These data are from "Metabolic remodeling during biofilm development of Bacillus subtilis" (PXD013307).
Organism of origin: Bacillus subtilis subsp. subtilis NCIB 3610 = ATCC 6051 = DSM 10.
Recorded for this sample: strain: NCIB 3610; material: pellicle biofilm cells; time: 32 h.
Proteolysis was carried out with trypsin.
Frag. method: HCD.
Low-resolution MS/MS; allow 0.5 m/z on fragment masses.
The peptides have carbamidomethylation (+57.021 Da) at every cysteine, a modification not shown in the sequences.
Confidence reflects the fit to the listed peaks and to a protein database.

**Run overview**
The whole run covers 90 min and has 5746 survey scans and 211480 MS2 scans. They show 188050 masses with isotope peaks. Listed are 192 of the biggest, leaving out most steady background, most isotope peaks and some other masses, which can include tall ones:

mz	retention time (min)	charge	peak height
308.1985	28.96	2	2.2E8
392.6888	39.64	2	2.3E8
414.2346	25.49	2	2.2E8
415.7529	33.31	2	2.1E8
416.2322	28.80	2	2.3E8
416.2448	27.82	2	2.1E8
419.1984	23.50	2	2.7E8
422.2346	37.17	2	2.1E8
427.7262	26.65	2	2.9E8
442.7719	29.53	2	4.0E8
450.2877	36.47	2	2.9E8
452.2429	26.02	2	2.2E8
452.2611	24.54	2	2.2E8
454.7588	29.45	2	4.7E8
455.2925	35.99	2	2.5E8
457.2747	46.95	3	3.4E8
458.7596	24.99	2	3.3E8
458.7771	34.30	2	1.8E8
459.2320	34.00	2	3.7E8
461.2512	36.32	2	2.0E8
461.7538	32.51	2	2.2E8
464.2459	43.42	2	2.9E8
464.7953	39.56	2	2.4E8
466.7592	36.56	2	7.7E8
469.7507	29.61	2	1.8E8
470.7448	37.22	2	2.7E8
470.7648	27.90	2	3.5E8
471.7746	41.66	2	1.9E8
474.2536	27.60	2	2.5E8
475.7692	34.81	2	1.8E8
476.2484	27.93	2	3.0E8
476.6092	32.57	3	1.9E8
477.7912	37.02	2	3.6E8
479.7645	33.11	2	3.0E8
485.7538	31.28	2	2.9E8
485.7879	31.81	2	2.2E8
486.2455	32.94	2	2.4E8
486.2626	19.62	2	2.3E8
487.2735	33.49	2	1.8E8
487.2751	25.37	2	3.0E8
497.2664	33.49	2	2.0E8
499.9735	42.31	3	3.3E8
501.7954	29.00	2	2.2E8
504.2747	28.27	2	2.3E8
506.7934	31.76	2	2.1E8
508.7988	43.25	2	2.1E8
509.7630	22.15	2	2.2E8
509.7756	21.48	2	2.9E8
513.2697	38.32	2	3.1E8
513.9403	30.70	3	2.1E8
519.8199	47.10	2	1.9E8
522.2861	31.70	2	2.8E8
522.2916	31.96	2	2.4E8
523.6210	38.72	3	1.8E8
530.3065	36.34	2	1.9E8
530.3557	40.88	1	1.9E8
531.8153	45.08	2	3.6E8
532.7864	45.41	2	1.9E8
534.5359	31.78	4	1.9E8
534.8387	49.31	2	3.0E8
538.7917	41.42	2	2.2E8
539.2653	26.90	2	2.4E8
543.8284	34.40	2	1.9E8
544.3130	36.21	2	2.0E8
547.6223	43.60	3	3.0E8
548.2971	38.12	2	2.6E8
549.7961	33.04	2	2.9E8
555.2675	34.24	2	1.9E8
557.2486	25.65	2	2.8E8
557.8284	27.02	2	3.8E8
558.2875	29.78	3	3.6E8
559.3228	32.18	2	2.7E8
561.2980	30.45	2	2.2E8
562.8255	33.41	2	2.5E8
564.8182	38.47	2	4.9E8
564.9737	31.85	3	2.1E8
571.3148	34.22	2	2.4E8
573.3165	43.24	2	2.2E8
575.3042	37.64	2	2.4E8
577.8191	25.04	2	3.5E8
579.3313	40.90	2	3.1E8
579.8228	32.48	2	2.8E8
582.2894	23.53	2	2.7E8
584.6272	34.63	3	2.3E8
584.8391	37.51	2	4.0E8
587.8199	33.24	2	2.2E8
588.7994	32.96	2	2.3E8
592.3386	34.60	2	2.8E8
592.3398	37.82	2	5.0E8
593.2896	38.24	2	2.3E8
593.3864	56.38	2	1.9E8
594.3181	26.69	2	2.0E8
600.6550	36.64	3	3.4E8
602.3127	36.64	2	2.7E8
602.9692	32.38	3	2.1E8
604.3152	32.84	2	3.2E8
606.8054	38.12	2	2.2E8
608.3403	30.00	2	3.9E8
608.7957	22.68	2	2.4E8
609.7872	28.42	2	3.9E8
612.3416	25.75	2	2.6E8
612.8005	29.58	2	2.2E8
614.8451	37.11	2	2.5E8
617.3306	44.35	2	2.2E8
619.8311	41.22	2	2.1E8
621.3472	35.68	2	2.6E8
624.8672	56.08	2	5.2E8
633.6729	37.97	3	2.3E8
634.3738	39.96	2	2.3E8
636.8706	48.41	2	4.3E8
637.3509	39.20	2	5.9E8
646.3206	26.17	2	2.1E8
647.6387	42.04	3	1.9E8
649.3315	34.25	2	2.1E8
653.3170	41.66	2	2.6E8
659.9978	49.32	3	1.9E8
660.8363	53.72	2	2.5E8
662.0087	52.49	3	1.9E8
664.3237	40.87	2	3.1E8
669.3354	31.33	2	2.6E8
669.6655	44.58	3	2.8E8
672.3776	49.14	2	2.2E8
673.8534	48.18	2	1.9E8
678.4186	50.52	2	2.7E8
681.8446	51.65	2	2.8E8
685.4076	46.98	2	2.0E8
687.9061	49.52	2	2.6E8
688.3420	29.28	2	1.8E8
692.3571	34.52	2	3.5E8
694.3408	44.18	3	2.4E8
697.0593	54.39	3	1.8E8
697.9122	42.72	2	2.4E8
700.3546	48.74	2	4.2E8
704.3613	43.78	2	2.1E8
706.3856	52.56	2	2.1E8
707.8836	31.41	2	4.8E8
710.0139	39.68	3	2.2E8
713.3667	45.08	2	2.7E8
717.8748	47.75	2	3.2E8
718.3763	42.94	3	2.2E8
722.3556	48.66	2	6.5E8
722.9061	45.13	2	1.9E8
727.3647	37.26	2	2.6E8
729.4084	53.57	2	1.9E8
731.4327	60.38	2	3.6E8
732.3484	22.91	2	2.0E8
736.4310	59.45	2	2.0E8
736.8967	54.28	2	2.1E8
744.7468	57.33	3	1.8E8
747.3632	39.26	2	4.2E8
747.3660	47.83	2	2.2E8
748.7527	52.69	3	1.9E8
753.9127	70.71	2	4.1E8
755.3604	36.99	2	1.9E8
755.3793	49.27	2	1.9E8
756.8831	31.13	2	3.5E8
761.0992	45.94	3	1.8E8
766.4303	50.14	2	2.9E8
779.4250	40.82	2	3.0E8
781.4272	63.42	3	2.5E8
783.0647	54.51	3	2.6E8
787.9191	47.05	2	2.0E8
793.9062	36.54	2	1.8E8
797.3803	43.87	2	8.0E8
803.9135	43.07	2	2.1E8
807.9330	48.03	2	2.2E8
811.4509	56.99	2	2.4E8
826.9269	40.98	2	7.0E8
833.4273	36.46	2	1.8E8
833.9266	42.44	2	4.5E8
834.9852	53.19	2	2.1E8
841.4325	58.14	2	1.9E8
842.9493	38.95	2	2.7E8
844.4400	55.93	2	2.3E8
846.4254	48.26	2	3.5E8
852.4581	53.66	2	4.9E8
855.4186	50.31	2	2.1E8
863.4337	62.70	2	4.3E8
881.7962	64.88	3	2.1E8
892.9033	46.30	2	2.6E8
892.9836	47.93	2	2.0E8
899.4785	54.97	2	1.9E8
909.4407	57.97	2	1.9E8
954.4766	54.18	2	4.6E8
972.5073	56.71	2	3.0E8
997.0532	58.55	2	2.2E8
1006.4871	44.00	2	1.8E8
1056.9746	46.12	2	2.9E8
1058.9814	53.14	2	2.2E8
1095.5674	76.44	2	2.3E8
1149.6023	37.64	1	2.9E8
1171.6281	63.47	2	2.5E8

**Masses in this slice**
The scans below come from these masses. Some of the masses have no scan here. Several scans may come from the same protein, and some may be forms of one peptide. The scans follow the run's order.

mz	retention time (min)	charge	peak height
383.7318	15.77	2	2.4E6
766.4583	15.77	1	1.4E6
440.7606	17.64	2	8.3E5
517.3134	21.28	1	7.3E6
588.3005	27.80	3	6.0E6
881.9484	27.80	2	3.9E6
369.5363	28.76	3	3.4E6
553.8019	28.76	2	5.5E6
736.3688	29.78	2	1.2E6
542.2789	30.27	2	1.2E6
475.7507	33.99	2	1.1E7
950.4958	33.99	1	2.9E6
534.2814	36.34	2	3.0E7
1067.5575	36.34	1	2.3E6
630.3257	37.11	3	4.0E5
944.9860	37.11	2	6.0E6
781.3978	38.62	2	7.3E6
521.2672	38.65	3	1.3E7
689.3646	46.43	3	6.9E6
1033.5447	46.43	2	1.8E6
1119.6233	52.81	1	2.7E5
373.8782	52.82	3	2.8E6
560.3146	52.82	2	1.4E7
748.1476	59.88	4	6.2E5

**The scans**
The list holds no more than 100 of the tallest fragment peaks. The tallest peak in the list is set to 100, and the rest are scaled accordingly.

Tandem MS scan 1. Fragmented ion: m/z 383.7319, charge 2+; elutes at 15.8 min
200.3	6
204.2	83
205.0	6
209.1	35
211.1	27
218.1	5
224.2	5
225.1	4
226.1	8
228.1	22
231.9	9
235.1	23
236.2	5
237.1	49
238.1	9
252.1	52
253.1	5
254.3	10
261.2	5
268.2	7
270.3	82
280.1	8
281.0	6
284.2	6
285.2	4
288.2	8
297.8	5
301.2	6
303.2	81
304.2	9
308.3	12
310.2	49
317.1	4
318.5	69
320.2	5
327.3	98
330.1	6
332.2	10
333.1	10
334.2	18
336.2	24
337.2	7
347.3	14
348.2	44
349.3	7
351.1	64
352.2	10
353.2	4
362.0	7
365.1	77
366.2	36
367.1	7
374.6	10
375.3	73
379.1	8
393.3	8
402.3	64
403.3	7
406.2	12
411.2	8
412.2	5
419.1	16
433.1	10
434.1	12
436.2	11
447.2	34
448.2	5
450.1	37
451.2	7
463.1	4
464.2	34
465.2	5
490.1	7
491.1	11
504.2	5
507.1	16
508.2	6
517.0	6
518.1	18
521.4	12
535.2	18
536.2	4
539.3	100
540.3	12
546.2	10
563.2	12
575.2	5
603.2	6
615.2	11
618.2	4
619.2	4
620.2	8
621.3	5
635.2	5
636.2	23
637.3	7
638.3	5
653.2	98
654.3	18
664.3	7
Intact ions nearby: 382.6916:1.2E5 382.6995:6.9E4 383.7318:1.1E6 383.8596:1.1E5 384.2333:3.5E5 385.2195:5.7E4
Sequences that fit:
* INHVVGK: 0.99
Protein: Probable peptide export ATP-binding protein YydI (yydI, Q45593)
Interpreted peaks:
539.3	y5
327.3	y6²⁺
653.2	y6
204.2	y2
270.3	y5²⁺
303.2	y3
365.1	b3
402.3	y4
464.2	b4
211.1	b2-NH3
228.1	b2
654.3	y6 M+1
347.3	b3-H2O
563.2	b5
540.3	y5 M+1
374.6	precursor-H2O²⁺
620.2	b6
403.3	y4 M+1
465.2	b4 M+1

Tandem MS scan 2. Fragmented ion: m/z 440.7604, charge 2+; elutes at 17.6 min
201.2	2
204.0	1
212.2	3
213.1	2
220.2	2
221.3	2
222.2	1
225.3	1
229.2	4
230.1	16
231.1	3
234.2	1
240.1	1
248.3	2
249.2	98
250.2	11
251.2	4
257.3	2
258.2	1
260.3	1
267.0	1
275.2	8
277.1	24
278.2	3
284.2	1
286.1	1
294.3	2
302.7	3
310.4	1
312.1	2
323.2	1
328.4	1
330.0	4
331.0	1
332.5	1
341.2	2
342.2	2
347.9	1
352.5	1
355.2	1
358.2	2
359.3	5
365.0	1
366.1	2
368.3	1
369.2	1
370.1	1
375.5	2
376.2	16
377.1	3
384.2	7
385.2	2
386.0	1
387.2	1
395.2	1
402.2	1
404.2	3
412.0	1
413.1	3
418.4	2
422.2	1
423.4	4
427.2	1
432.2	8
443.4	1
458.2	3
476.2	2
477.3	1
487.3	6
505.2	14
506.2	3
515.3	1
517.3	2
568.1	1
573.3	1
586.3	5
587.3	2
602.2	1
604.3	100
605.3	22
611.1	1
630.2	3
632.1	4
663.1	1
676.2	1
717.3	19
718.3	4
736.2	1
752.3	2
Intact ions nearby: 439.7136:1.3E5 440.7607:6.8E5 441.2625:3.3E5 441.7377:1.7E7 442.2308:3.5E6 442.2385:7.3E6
Sequences that fit:
* YIVETKK: 0.98
Protein: Stage III sporulation protein D (spoIIID, P15281)
Interpreted peaks:
604.3	y5
249.2	a2
277.1	b2
605.3	y5 M+1
717.3	y6 or b6-NH3
376.2	b3 or y3
505.2	b4 or y4
275.2	y2
586.3	y5-H2O
302.7	y5²⁺

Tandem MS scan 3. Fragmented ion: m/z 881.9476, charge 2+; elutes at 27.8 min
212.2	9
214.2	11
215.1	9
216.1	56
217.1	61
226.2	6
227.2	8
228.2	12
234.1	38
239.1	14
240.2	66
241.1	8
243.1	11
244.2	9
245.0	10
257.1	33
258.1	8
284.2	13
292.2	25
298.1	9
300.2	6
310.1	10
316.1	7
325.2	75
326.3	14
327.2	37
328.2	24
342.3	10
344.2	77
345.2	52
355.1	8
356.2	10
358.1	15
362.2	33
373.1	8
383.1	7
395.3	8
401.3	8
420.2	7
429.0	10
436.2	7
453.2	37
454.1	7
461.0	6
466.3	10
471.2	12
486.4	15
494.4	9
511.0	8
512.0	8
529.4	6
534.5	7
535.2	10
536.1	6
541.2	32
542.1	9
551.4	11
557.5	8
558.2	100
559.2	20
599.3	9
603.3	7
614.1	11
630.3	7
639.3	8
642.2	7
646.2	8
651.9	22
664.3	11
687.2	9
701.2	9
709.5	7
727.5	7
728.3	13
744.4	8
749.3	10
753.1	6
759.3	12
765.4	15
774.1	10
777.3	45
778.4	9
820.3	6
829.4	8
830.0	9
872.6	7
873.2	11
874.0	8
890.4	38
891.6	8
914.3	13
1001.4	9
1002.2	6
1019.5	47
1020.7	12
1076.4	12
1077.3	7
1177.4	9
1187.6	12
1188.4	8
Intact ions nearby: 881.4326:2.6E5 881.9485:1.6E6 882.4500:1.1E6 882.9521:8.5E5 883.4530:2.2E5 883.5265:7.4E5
Sequences that fit:
* YKKDEILEGEPVQQS: 0.99
Protein: Stage III sporulation protein D (spoIIID, P15281)
Interpreted peaks:
558.2	y5
1019.5	b8
777.3	b6
234.1	y2
890.4	b7
362.2	y3
292.2	b2
559.2	y5 M+1
1187.6	b10-H2O
1020.7	b8 M+1
1076.4	b9
664.3	b5
535.2	b4
749.3	a6
778.4	b6 M+1
687.2	y6
1001.4	b8-H2O
744.4	y7
646.2	b5-H2O
891.6	b7 M+1
1077.3	b9 M+1
420.2	b3
872.6	b7-H2O
1002.2	b8-H2O M+1

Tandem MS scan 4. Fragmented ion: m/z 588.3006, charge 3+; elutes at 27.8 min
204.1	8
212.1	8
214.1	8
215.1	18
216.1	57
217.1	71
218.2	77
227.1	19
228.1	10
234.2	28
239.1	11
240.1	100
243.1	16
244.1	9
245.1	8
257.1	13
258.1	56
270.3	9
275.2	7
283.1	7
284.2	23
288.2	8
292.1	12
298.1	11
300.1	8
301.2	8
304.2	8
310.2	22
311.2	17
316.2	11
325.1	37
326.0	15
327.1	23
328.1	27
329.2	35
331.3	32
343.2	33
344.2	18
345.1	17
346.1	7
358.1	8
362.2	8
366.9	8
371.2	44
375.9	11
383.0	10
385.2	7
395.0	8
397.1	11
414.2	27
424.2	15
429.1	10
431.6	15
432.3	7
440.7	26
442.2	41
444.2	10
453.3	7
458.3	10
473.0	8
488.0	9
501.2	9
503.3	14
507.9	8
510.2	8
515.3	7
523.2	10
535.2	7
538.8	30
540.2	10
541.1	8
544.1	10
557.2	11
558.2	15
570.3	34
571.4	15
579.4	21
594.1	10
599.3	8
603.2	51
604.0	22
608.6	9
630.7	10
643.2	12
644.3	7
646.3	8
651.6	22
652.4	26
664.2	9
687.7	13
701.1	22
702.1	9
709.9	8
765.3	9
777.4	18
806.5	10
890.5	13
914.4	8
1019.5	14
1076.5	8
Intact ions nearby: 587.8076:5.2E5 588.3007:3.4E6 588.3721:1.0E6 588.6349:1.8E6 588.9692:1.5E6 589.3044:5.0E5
Same neutral mass as scan 3, at another charge and at about the same time. Shared peaks include that scan's b5, b6, b7, b8, b9, y2, y3 and y5.
Sequences that fit:
* YKKDEILEGEPVQQS: 0.99
Protein: Stage III sporulation protein D (spoIIID, P15281)
Interpreted peaks:
603.2	b10²⁺
538.8	b9²⁺
234.2	y2
777.4	b6
558.2	y5
1019.5	b8
890.5	b7
292.1	b2
444.2	y4-NH3
765.3	b13²⁺
664.2	b5
1076.5	b9
362.2	y3
275.2	b2-NH3
535.2	b4

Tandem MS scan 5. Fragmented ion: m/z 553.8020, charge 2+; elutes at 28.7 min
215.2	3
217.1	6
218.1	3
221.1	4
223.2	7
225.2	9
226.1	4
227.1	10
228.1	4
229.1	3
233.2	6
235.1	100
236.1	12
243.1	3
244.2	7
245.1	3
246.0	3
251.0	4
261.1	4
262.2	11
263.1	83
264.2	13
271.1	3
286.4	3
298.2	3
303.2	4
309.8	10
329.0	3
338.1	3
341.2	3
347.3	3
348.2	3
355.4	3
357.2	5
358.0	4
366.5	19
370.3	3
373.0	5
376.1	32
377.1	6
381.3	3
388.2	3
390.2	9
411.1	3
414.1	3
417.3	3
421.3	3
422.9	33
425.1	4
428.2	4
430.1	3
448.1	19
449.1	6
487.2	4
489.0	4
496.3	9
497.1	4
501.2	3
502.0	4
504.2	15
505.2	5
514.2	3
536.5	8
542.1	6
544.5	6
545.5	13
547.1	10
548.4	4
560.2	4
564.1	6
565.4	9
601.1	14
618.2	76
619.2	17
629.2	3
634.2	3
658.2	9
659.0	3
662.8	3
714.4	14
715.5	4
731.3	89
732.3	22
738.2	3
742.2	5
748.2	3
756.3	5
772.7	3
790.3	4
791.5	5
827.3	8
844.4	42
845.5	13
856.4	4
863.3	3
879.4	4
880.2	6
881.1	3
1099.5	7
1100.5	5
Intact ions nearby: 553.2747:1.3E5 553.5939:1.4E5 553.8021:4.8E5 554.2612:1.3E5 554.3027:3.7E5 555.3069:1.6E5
Sequences that fit:
* DFLLNNSKR: 0.99
Protein: Probable peptide export ATP-binding protein YydI (yydI, Q45593)
Interpreted peaks:
235.1	a2
731.3	y6
263.1	b2
618.2	y5
844.4	y7
422.9	y7²⁺
376.1	b3
732.3	y6 M+1
366.5	y6²⁺
619.2	y5 M+1
504.2	y4
714.4	y6-NH3
845.5	y7 M+1
309.8	y5²⁺
390.2	y3
496.3	y8²⁺
377.1	b3 M+1
505.2	y4 M+1
303.2	y2
715.5	y6-NH3 M+1

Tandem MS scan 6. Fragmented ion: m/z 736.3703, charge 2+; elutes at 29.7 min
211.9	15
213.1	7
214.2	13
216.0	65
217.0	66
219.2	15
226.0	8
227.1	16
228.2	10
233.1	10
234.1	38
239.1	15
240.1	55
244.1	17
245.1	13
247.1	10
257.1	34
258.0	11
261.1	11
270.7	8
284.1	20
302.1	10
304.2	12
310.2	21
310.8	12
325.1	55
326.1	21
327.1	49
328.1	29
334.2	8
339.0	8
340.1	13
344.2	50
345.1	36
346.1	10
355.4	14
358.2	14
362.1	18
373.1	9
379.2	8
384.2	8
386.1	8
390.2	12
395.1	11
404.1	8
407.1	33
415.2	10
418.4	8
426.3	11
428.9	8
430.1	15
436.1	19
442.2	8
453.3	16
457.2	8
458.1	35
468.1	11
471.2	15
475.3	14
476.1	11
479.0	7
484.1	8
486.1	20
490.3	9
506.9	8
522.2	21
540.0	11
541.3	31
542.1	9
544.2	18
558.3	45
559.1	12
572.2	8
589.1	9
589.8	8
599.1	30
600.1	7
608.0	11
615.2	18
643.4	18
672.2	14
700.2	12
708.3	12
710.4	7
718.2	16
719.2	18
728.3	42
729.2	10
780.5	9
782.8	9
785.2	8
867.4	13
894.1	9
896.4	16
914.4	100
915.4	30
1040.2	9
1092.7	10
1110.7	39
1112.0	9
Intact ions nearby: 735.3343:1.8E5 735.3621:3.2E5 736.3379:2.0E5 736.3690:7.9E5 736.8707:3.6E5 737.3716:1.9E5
Against scan 4, this peptide measures about 291.15 Da lighter. The peaks in common include scan 4's y2, y3 and y5. Moved by the same mass: scan 4's b4 to 244.1 (b2 here), b5 to 373.1 (b3 here), b6 to 486.1 (b4 here), b8 to 728.3 (b6 here).
Sequences that fit:
* KDEILEGEPVQQS: 0.99
Protein: Stage III sporulation protein D (spoIIID, P15281)
Interpreted peaks:
914.4	b8
216.0	a2
558.3	y5
728.3	b6
1110.7	b10
234.1	y2
915.4	b8 M+1
486.1	b4
362.1	y3
244.1	b2
896.4	b8-H2O
227.1	b2-NH3
559.1	y5 M+1
468.1	b4-H2O
729.2	b6 M+1
373.1	b3
226.0	b2-H2O
710.4	b6-H2O

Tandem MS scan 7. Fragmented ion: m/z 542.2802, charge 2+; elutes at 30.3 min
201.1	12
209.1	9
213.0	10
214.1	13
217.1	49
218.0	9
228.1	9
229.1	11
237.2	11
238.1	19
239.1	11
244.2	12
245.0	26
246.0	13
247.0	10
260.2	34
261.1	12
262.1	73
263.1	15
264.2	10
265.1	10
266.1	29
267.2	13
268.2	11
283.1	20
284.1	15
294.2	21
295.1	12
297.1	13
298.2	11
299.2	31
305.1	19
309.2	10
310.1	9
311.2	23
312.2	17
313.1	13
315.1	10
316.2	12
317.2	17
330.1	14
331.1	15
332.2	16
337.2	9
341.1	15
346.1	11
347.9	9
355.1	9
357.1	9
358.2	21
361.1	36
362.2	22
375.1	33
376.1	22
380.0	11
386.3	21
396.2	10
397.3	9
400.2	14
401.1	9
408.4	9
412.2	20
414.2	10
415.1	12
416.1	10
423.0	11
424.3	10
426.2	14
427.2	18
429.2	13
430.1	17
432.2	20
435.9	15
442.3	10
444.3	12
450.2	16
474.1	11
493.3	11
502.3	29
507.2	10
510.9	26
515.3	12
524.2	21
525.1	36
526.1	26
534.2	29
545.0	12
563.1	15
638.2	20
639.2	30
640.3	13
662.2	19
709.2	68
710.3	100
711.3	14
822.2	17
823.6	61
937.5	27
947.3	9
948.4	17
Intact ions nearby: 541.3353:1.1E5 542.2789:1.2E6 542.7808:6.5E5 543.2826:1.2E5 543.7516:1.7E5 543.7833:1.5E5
Sequences that fit:
* M[+15.9949]NIANYTLK: 0.99
Protein: Probable peptide export ATP-binding protein YydI (yydI, Q45593)
Interpreted peaks:
262.1	b2
709.2	y6
361.1	y3
260.2	y2
375.1	b3
245.0	b2-NH3
524.2	y4
638.2	y5
357.1	b3-H2O

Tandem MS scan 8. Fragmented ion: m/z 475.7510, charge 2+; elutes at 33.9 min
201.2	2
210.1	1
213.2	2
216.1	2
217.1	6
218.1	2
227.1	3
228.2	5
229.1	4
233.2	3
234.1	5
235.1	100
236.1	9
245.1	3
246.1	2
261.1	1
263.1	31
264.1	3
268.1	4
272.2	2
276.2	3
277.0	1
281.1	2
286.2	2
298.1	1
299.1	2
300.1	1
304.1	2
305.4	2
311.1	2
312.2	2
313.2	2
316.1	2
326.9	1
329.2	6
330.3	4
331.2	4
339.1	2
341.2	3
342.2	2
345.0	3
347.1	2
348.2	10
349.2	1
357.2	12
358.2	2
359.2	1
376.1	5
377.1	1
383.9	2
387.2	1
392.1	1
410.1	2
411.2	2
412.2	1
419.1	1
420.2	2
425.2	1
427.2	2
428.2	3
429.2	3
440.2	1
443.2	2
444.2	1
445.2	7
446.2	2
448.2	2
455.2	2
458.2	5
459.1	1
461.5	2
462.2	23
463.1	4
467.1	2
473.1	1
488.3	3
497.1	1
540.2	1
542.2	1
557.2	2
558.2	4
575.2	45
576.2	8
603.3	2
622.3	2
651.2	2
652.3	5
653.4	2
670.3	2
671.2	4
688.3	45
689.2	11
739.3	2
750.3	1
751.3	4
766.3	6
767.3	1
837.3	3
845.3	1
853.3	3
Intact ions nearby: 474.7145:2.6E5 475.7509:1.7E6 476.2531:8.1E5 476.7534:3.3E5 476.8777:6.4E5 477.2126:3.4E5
Against scan 5, the neutral mass is about 156.10 Da lighter. Recurring here: scan 5's b2 and b3. Moved by the same mass: scan 5's y3 to 234.1 (y2 here), y5 to 462.2 (y4 here), y6 to 575.2 (y5 here), y7 to 688.3 (y6 here).
Sequences that fit:
* DFLLNNSK: 0.99
Protein: Probable peptide export ATP-binding protein YydI (yydI, Q45593)
Interpreted peaks:
235.1	a2
575.2	y5
688.3	y6
263.1	b2
462.2	y4
689.2	y6 M+1
348.2	y3 or a3
576.2	y5 M+1
445.2	y4-NH3
217.1	y2-NH3
376.1	b3
234.1	y2
558.2	y5-NH3
463.1	y4 M+1
245.1	b2-H2O
603.3	b5
446.2	y4-NH3 M+1
377.1	b3 M+1

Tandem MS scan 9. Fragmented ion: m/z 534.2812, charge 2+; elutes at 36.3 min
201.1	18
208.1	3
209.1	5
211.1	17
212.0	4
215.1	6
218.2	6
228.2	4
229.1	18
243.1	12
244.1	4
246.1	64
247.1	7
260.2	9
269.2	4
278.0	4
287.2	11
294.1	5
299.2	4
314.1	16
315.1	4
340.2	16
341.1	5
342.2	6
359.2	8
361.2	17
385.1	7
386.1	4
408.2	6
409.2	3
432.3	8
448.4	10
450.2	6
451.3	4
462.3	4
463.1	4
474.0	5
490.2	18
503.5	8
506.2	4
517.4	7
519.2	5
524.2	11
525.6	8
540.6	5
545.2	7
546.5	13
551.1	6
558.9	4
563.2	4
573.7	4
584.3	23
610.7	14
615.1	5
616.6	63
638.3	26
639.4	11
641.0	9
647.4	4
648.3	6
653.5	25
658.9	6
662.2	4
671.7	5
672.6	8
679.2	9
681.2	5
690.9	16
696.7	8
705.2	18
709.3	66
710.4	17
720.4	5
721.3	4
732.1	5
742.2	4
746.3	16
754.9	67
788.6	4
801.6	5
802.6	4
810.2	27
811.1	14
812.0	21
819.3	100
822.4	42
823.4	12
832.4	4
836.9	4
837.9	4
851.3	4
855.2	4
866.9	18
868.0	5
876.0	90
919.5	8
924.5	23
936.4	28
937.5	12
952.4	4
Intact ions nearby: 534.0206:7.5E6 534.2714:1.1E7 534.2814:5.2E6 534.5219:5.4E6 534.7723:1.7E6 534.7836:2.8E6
Relative to scan 7, the neutral mass is about 16.00 Da lighter. Recurring here: that scan's y2, y3, y4, y5 and y6. Moved by the same mass: scan 7's b2 to 246.1, b3 to 359.2.
Sequences that fit:
* MNIANYTLK: 0.99
Protein: Probable peptide export ATP-binding protein YydI (yydI, Q45593)
Interpreted peaks:
709.3	y6
246.1	b2
822.4	y7
936.4	y8
638.3	y5
361.2	y3
710.4	y6 M+1
243.1	y2-NH3
823.4	y7 M+1
937.5	y8 M+1
524.2	y4
639.4	y5 M+1
260.2	y2
359.2	b3
342.2	b3-NH3

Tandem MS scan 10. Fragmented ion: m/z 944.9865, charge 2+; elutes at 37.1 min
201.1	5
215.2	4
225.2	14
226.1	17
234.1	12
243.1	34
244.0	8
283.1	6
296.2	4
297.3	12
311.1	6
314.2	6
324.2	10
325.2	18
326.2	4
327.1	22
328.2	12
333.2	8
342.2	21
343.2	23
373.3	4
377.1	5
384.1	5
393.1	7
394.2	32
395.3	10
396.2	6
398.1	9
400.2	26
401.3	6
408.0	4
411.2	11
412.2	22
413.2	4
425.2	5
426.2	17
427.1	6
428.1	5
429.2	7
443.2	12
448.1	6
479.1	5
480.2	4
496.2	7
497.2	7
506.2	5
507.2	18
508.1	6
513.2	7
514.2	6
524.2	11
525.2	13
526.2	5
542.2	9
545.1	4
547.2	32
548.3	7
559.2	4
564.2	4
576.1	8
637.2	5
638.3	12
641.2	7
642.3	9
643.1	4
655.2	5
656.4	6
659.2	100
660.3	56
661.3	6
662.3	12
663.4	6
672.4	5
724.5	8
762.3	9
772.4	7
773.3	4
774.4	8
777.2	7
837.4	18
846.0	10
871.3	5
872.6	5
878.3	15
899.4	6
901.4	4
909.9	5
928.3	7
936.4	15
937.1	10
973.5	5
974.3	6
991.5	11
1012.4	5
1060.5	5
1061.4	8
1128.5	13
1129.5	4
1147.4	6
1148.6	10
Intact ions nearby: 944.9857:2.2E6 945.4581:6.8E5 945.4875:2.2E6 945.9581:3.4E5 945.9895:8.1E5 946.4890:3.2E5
Sequences that fit:
* QNVSLISSSSNIPNDVSK: 0.99
Protein: Probable peptide export ATP-binding protein YydI (yydI, Q45593)
Interpreted peaks:
659.2	y6
660.3	y6 M+1
243.1	b2
412.2	b4-NH3
342.2	b3
325.2	b3-NH3
226.1	b2-NH3
225.2	b2-H2O
525.2	b5-NH3
234.1	y2
638.3	b6-NH3
411.2	b4-H2O
524.2	b5-H2O
324.2	b3-H2O
642.3	y6-NH3
542.2	b5
774.4	y15²⁺
724.5	b7-H2O
333.2	y3
772.4	y7
429.2	b4
448.1	y4
1147.4	y11
899.4	b9-NH3
314.2	a3
973.5	y9
526.2	b5-NH3 M+1
1060.5	y10
637.2	b6-H2O
413.2	b4-NH3 M+1
215.2	a2
643.1	y6-NH3 M+1
773.3	y7 M+1

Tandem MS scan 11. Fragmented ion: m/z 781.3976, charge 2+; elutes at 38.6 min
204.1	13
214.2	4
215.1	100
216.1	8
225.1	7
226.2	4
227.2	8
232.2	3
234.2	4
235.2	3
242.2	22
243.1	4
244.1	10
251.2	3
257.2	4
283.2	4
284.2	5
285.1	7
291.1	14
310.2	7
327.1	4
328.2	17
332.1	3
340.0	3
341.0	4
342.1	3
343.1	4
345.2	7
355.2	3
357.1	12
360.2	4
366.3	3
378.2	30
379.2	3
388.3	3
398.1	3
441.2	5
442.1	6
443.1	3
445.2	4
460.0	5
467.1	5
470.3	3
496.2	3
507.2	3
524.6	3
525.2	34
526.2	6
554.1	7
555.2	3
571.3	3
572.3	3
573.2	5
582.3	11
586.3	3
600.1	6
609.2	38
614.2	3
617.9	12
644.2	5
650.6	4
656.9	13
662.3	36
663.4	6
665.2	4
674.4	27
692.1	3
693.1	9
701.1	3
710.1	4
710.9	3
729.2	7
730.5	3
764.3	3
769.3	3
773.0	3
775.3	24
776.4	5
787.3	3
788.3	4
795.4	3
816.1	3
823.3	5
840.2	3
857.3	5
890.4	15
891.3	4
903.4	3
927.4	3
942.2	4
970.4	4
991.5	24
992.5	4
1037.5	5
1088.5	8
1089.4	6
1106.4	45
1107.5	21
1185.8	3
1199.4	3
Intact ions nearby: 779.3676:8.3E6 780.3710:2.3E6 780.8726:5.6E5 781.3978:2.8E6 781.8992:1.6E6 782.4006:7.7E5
Sequences that fit:
* TLLQDTDLHFSSGK: 0.99
Protein: Probable peptide export ATP-binding protein YydI (yydI, Q45593)
Interpreted peaks:
215.1	b2
1106.4	y10
662.3	y6
525.2	y5
378.2	y4
674.4	y12²⁺
991.5	y9
775.3	y7
1107.5	y10 M+1
328.2	b3
890.4	y8
291.1	y3
204.1	y2
617.9	y11²⁺
1088.5	y10-H2O
310.2	b3-H2O
526.2	y5 M+1
663.4	y6 M+1
1037.5	b9
776.4	y7 M+1
992.5	y9 M+1
360.2	y4-H2O
891.3	y8 M+1
379.2	y4 M+1
787.3	b7
769.3	b7-H2O
571.3	b5
507.2	y5-H2O

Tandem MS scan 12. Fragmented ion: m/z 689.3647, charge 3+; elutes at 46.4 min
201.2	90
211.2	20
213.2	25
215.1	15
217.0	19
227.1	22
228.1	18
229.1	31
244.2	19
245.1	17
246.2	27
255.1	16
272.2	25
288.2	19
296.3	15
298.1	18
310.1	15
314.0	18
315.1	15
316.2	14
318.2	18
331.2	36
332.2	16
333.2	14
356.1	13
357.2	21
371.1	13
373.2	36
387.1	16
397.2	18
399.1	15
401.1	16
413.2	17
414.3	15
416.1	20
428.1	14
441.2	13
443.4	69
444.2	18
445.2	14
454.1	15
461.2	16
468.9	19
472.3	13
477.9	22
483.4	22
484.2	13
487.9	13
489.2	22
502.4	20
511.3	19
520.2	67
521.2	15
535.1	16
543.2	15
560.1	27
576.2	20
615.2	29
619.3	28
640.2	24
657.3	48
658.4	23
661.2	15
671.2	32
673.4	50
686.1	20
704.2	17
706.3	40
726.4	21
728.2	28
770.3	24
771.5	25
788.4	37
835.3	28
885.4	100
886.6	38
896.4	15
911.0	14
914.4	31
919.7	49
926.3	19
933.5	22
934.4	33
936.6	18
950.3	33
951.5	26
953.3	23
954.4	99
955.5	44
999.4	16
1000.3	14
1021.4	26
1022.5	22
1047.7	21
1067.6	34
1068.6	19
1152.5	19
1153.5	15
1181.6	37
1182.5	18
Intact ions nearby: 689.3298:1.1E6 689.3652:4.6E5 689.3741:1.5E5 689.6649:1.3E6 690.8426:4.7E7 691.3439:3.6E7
Sequences that fit:
* DLTERLPEINPDLANEVK: 0.99
Protein: Stage III sporulation protein D (spoIIID, P15281)
Interpreted peaks:
885.4	y8
954.4	b8
201.2	a2
443.4	y8²⁺
673.4	y6
919.7	y16²⁺
955.5	b8 M+1
886.6	y8 M+1
788.4	y7
1181.6	b10
1067.6	b9
229.1	b2
615.2	b5
246.2	y2
489.2	y4
477.9	b8²⁺
357.2	y3-H2O
726.4	y13²⁺
1068.6	b9 M+1
1182.5	b10 M+1
413.2	b7²⁺
472.3	y4-NH3

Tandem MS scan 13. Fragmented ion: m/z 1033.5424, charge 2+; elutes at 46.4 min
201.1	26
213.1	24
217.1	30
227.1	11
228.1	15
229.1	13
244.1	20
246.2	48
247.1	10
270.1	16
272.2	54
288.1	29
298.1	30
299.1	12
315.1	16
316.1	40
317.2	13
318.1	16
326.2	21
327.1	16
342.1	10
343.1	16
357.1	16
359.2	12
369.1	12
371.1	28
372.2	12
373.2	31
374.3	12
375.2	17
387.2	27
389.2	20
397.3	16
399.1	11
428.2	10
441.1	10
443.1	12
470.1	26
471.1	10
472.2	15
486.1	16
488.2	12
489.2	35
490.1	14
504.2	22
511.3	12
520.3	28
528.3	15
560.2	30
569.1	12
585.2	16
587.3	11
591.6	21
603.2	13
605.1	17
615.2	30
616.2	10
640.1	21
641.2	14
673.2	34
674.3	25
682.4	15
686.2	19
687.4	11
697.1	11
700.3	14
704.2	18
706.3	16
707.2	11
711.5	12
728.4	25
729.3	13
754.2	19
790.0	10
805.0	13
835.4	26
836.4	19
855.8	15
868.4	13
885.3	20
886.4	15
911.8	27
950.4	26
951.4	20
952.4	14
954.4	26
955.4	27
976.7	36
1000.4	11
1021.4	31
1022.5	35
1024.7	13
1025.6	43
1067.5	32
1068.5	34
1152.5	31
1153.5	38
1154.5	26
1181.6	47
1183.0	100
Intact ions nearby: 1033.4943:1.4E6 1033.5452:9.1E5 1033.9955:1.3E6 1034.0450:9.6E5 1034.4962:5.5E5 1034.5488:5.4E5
Same neutral mass as scan 12, in a different charge state and at about the same time. Shared peaks include that scan's b5, b8, b9, b10, y2, y4, y6 and y8.
Sequences that fit:
* DLTERLPEINPDLANEVK: 0.99
Protein: Stage III sporulation protein D (spoIIID, P15281)
Interpreted peaks:
246.2	y2
1181.6	b10
489.2	y4
673.2	y6
1067.5	b9
615.2	b5
560.2	y5
954.4	b8
201.1	a2
728.4	b6
885.3	y8
375.2	y3
357.1	y3-H2O
472.2	y4-NH3
228.1	y2-H2O
490.1	y4 M+1
1024.7	precursor-H2O²⁺
868.4	y8-NH3
729.3	b6 M+1
441.1	b4-H2O
616.2	b5 M+1

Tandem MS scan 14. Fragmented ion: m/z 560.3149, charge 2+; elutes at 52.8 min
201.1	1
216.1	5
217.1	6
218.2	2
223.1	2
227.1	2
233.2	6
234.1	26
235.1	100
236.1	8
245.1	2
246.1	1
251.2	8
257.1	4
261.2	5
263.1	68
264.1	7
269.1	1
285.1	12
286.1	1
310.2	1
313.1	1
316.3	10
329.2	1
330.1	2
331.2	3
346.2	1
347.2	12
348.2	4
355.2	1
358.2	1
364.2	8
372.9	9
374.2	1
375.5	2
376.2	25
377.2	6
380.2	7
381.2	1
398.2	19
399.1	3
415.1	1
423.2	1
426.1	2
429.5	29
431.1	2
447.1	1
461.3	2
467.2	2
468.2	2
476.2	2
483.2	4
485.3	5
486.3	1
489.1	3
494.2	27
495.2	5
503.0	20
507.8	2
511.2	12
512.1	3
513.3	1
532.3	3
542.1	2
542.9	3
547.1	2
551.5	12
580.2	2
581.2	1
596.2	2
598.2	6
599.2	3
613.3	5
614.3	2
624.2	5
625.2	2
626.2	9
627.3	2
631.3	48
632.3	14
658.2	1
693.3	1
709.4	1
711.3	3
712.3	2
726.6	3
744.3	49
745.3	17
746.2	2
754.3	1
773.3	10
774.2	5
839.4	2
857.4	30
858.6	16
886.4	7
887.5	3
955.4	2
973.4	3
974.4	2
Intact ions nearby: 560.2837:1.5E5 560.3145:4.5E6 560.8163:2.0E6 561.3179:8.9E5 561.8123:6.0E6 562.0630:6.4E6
Sequences that fit:
* DFLLHFLSK: 0.99
Protein: Probable peptide export ATP-binding protein YydI (yydI, Q45593)
Interpreted peaks:
235.1	a2
263.1	b2
744.3	y6
631.3	y5
857.4	y7
429.5	y7²⁺
494.2	y4
234.1	y2
376.2	b3
503.0	y8²⁺
745.3	y6 M+1
858.6	y7 M+1
632.3	y5 M+1
347.2	y3
551.5	precursor-H2O²⁺
773.3	b6
316.3	y5²⁺
626.2	b5
372.9	y6²⁺
886.4	b7
217.1	y2-NH3
377.2	b3 M+1
495.2	y4 M+1
216.1	y2-H2O
613.3	y5-H2O
774.2	b6 M+1
489.1	b4
887.5	b7 M+1
973.4	b8
627.3	b5 M+1
955.4	b8-H2O
974.4	b8 M+1
330.1	y3-NH3
245.1	b2-H2O

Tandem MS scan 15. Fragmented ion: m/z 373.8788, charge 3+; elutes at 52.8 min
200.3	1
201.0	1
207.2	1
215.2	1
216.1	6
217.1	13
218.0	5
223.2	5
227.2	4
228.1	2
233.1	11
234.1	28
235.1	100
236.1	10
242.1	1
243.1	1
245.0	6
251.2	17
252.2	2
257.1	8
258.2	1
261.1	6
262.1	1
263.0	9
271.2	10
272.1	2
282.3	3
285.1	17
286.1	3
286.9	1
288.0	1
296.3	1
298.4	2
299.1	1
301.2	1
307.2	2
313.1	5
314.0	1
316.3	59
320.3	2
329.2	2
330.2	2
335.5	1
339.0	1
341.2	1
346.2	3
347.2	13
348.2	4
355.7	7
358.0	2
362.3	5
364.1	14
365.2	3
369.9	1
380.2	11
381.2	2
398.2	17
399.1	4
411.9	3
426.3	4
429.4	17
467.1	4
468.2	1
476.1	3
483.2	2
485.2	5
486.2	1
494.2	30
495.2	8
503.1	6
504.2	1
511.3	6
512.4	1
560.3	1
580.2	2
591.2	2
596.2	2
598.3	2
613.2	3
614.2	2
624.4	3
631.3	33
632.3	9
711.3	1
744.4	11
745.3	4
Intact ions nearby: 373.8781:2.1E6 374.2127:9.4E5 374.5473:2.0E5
Same neutral mass as scan 14, in a different charge state and at about the same time. Recurring here: that scan's b2, y2, y3, y4, y5, y5²⁺, y6 and y7²⁺.
Sequences that fit:
* DFLLHFLSK: 0.99
Protein: Probable peptide export ATP-binding protein YydI (yydI, Q45593)
Interpreted peaks:
235.1	a2
316.3	y5²⁺
631.3	y5
494.2	y4
234.1	y2
429.4	y7²⁺
364.1	y6-NH3²⁺ or y6-H2O²⁺
347.2	y3
217.1	y2-NH3
744.4	y6
632.3	y5 M+1
263.0	b2
495.2	y4 M+1
745.3	y6 M+1

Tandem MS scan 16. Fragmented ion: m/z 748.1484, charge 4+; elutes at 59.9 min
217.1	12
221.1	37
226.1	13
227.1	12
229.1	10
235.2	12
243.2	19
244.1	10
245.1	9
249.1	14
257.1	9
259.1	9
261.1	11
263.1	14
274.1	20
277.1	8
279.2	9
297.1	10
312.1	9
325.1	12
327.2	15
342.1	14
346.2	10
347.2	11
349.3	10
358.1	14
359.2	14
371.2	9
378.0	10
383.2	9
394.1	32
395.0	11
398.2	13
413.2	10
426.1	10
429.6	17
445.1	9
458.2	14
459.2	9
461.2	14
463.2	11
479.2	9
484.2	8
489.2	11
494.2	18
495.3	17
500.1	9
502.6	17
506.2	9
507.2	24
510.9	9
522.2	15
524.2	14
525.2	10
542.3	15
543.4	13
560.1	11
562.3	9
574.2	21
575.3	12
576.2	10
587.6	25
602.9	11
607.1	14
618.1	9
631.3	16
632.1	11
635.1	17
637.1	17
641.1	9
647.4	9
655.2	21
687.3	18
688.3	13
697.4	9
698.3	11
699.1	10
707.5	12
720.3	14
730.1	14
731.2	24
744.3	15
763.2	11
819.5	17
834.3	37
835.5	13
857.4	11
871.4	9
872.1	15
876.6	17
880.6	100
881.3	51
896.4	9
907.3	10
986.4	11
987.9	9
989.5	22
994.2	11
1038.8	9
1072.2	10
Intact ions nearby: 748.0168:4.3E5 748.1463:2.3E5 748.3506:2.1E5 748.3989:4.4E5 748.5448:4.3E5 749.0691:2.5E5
Compared with scan 10, this peptide measures about 1100.61 Da heavier. Recurring here: that scan's b2, b3 and b5.
Sequences that fit:
* QNVSLISSSSNIPNDVSKDFLLHFLSK: 0.99
Protein: Probable peptide export ATP-binding protein YydI (yydI, Q45593)
Interpreted peaks:
880.6	y15²⁺
243.2	b2
494.2	y4
631.3	y5
542.3	b5
744.3	y6
342.1	b3
994.2	y17²⁺
347.2	y3
857.4	y7

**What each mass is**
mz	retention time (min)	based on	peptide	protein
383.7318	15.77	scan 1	INHVVGK	yydI
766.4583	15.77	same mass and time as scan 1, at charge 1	INHVVGK	yydI
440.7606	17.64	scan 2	YIVETKK	spoIIID
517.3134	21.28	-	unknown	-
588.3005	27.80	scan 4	YKKDEILEGEPVQQS	spoIIID
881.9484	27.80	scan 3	YKKDEILEGEPVQQS	spoIIID
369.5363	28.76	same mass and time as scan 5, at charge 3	DFLLNNSKR	yydI
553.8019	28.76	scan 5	DFLLNNSKR	yydI
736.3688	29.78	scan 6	KDEILEGEPVQQS	spoIIID
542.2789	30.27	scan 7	M[+15.9949]NIANYTLK	yydI
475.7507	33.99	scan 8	DFLLNNSK	yydI
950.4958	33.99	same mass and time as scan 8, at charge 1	DFLLNNSK	yydI
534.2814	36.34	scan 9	MNIANYTLK	yydI
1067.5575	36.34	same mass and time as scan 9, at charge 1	MNIANYTLK	yydI
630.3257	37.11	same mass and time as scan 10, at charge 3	QNVSLISSSSNIPNDVSK	yydI
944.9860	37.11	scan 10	QNVSLISSSSNIPNDVSK	yydI
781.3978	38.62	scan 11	TLLQDTDLHFSSGK	yydI
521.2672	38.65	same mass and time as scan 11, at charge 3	TLLQDTDLHFSSGK	yydI
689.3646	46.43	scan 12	DLTERLPEINPDLANEVK	spoIIID
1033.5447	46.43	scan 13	DLTERLPEINPDLANEVK	spoIIID
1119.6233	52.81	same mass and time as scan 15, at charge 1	DFLLHFLSK	yydI
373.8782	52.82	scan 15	DFLLHFLSK	yydI
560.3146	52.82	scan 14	DFLLHFLSK	yydI
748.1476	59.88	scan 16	QNVSLISSSSNIPNDVSKDFLLHFLSK	yydI

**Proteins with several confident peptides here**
- Scans 1, 5, 7, 8, 9, 10, 11, 14, 15 and 16: 8 peptides of Probable peptide export ATP-binding protein YydI (yydI, Q45593). These scans cover residues 1-9, 14-34, 45-53 and 60-86 of its 209 residues.
- Scans 2, 3, 4, 6, 12 and 13: 4 peptides of Stage III sporulation protein D (spoIIID, P15281). These scans cover residues 15-21, 40-57 and 79-93 of its 93 residues.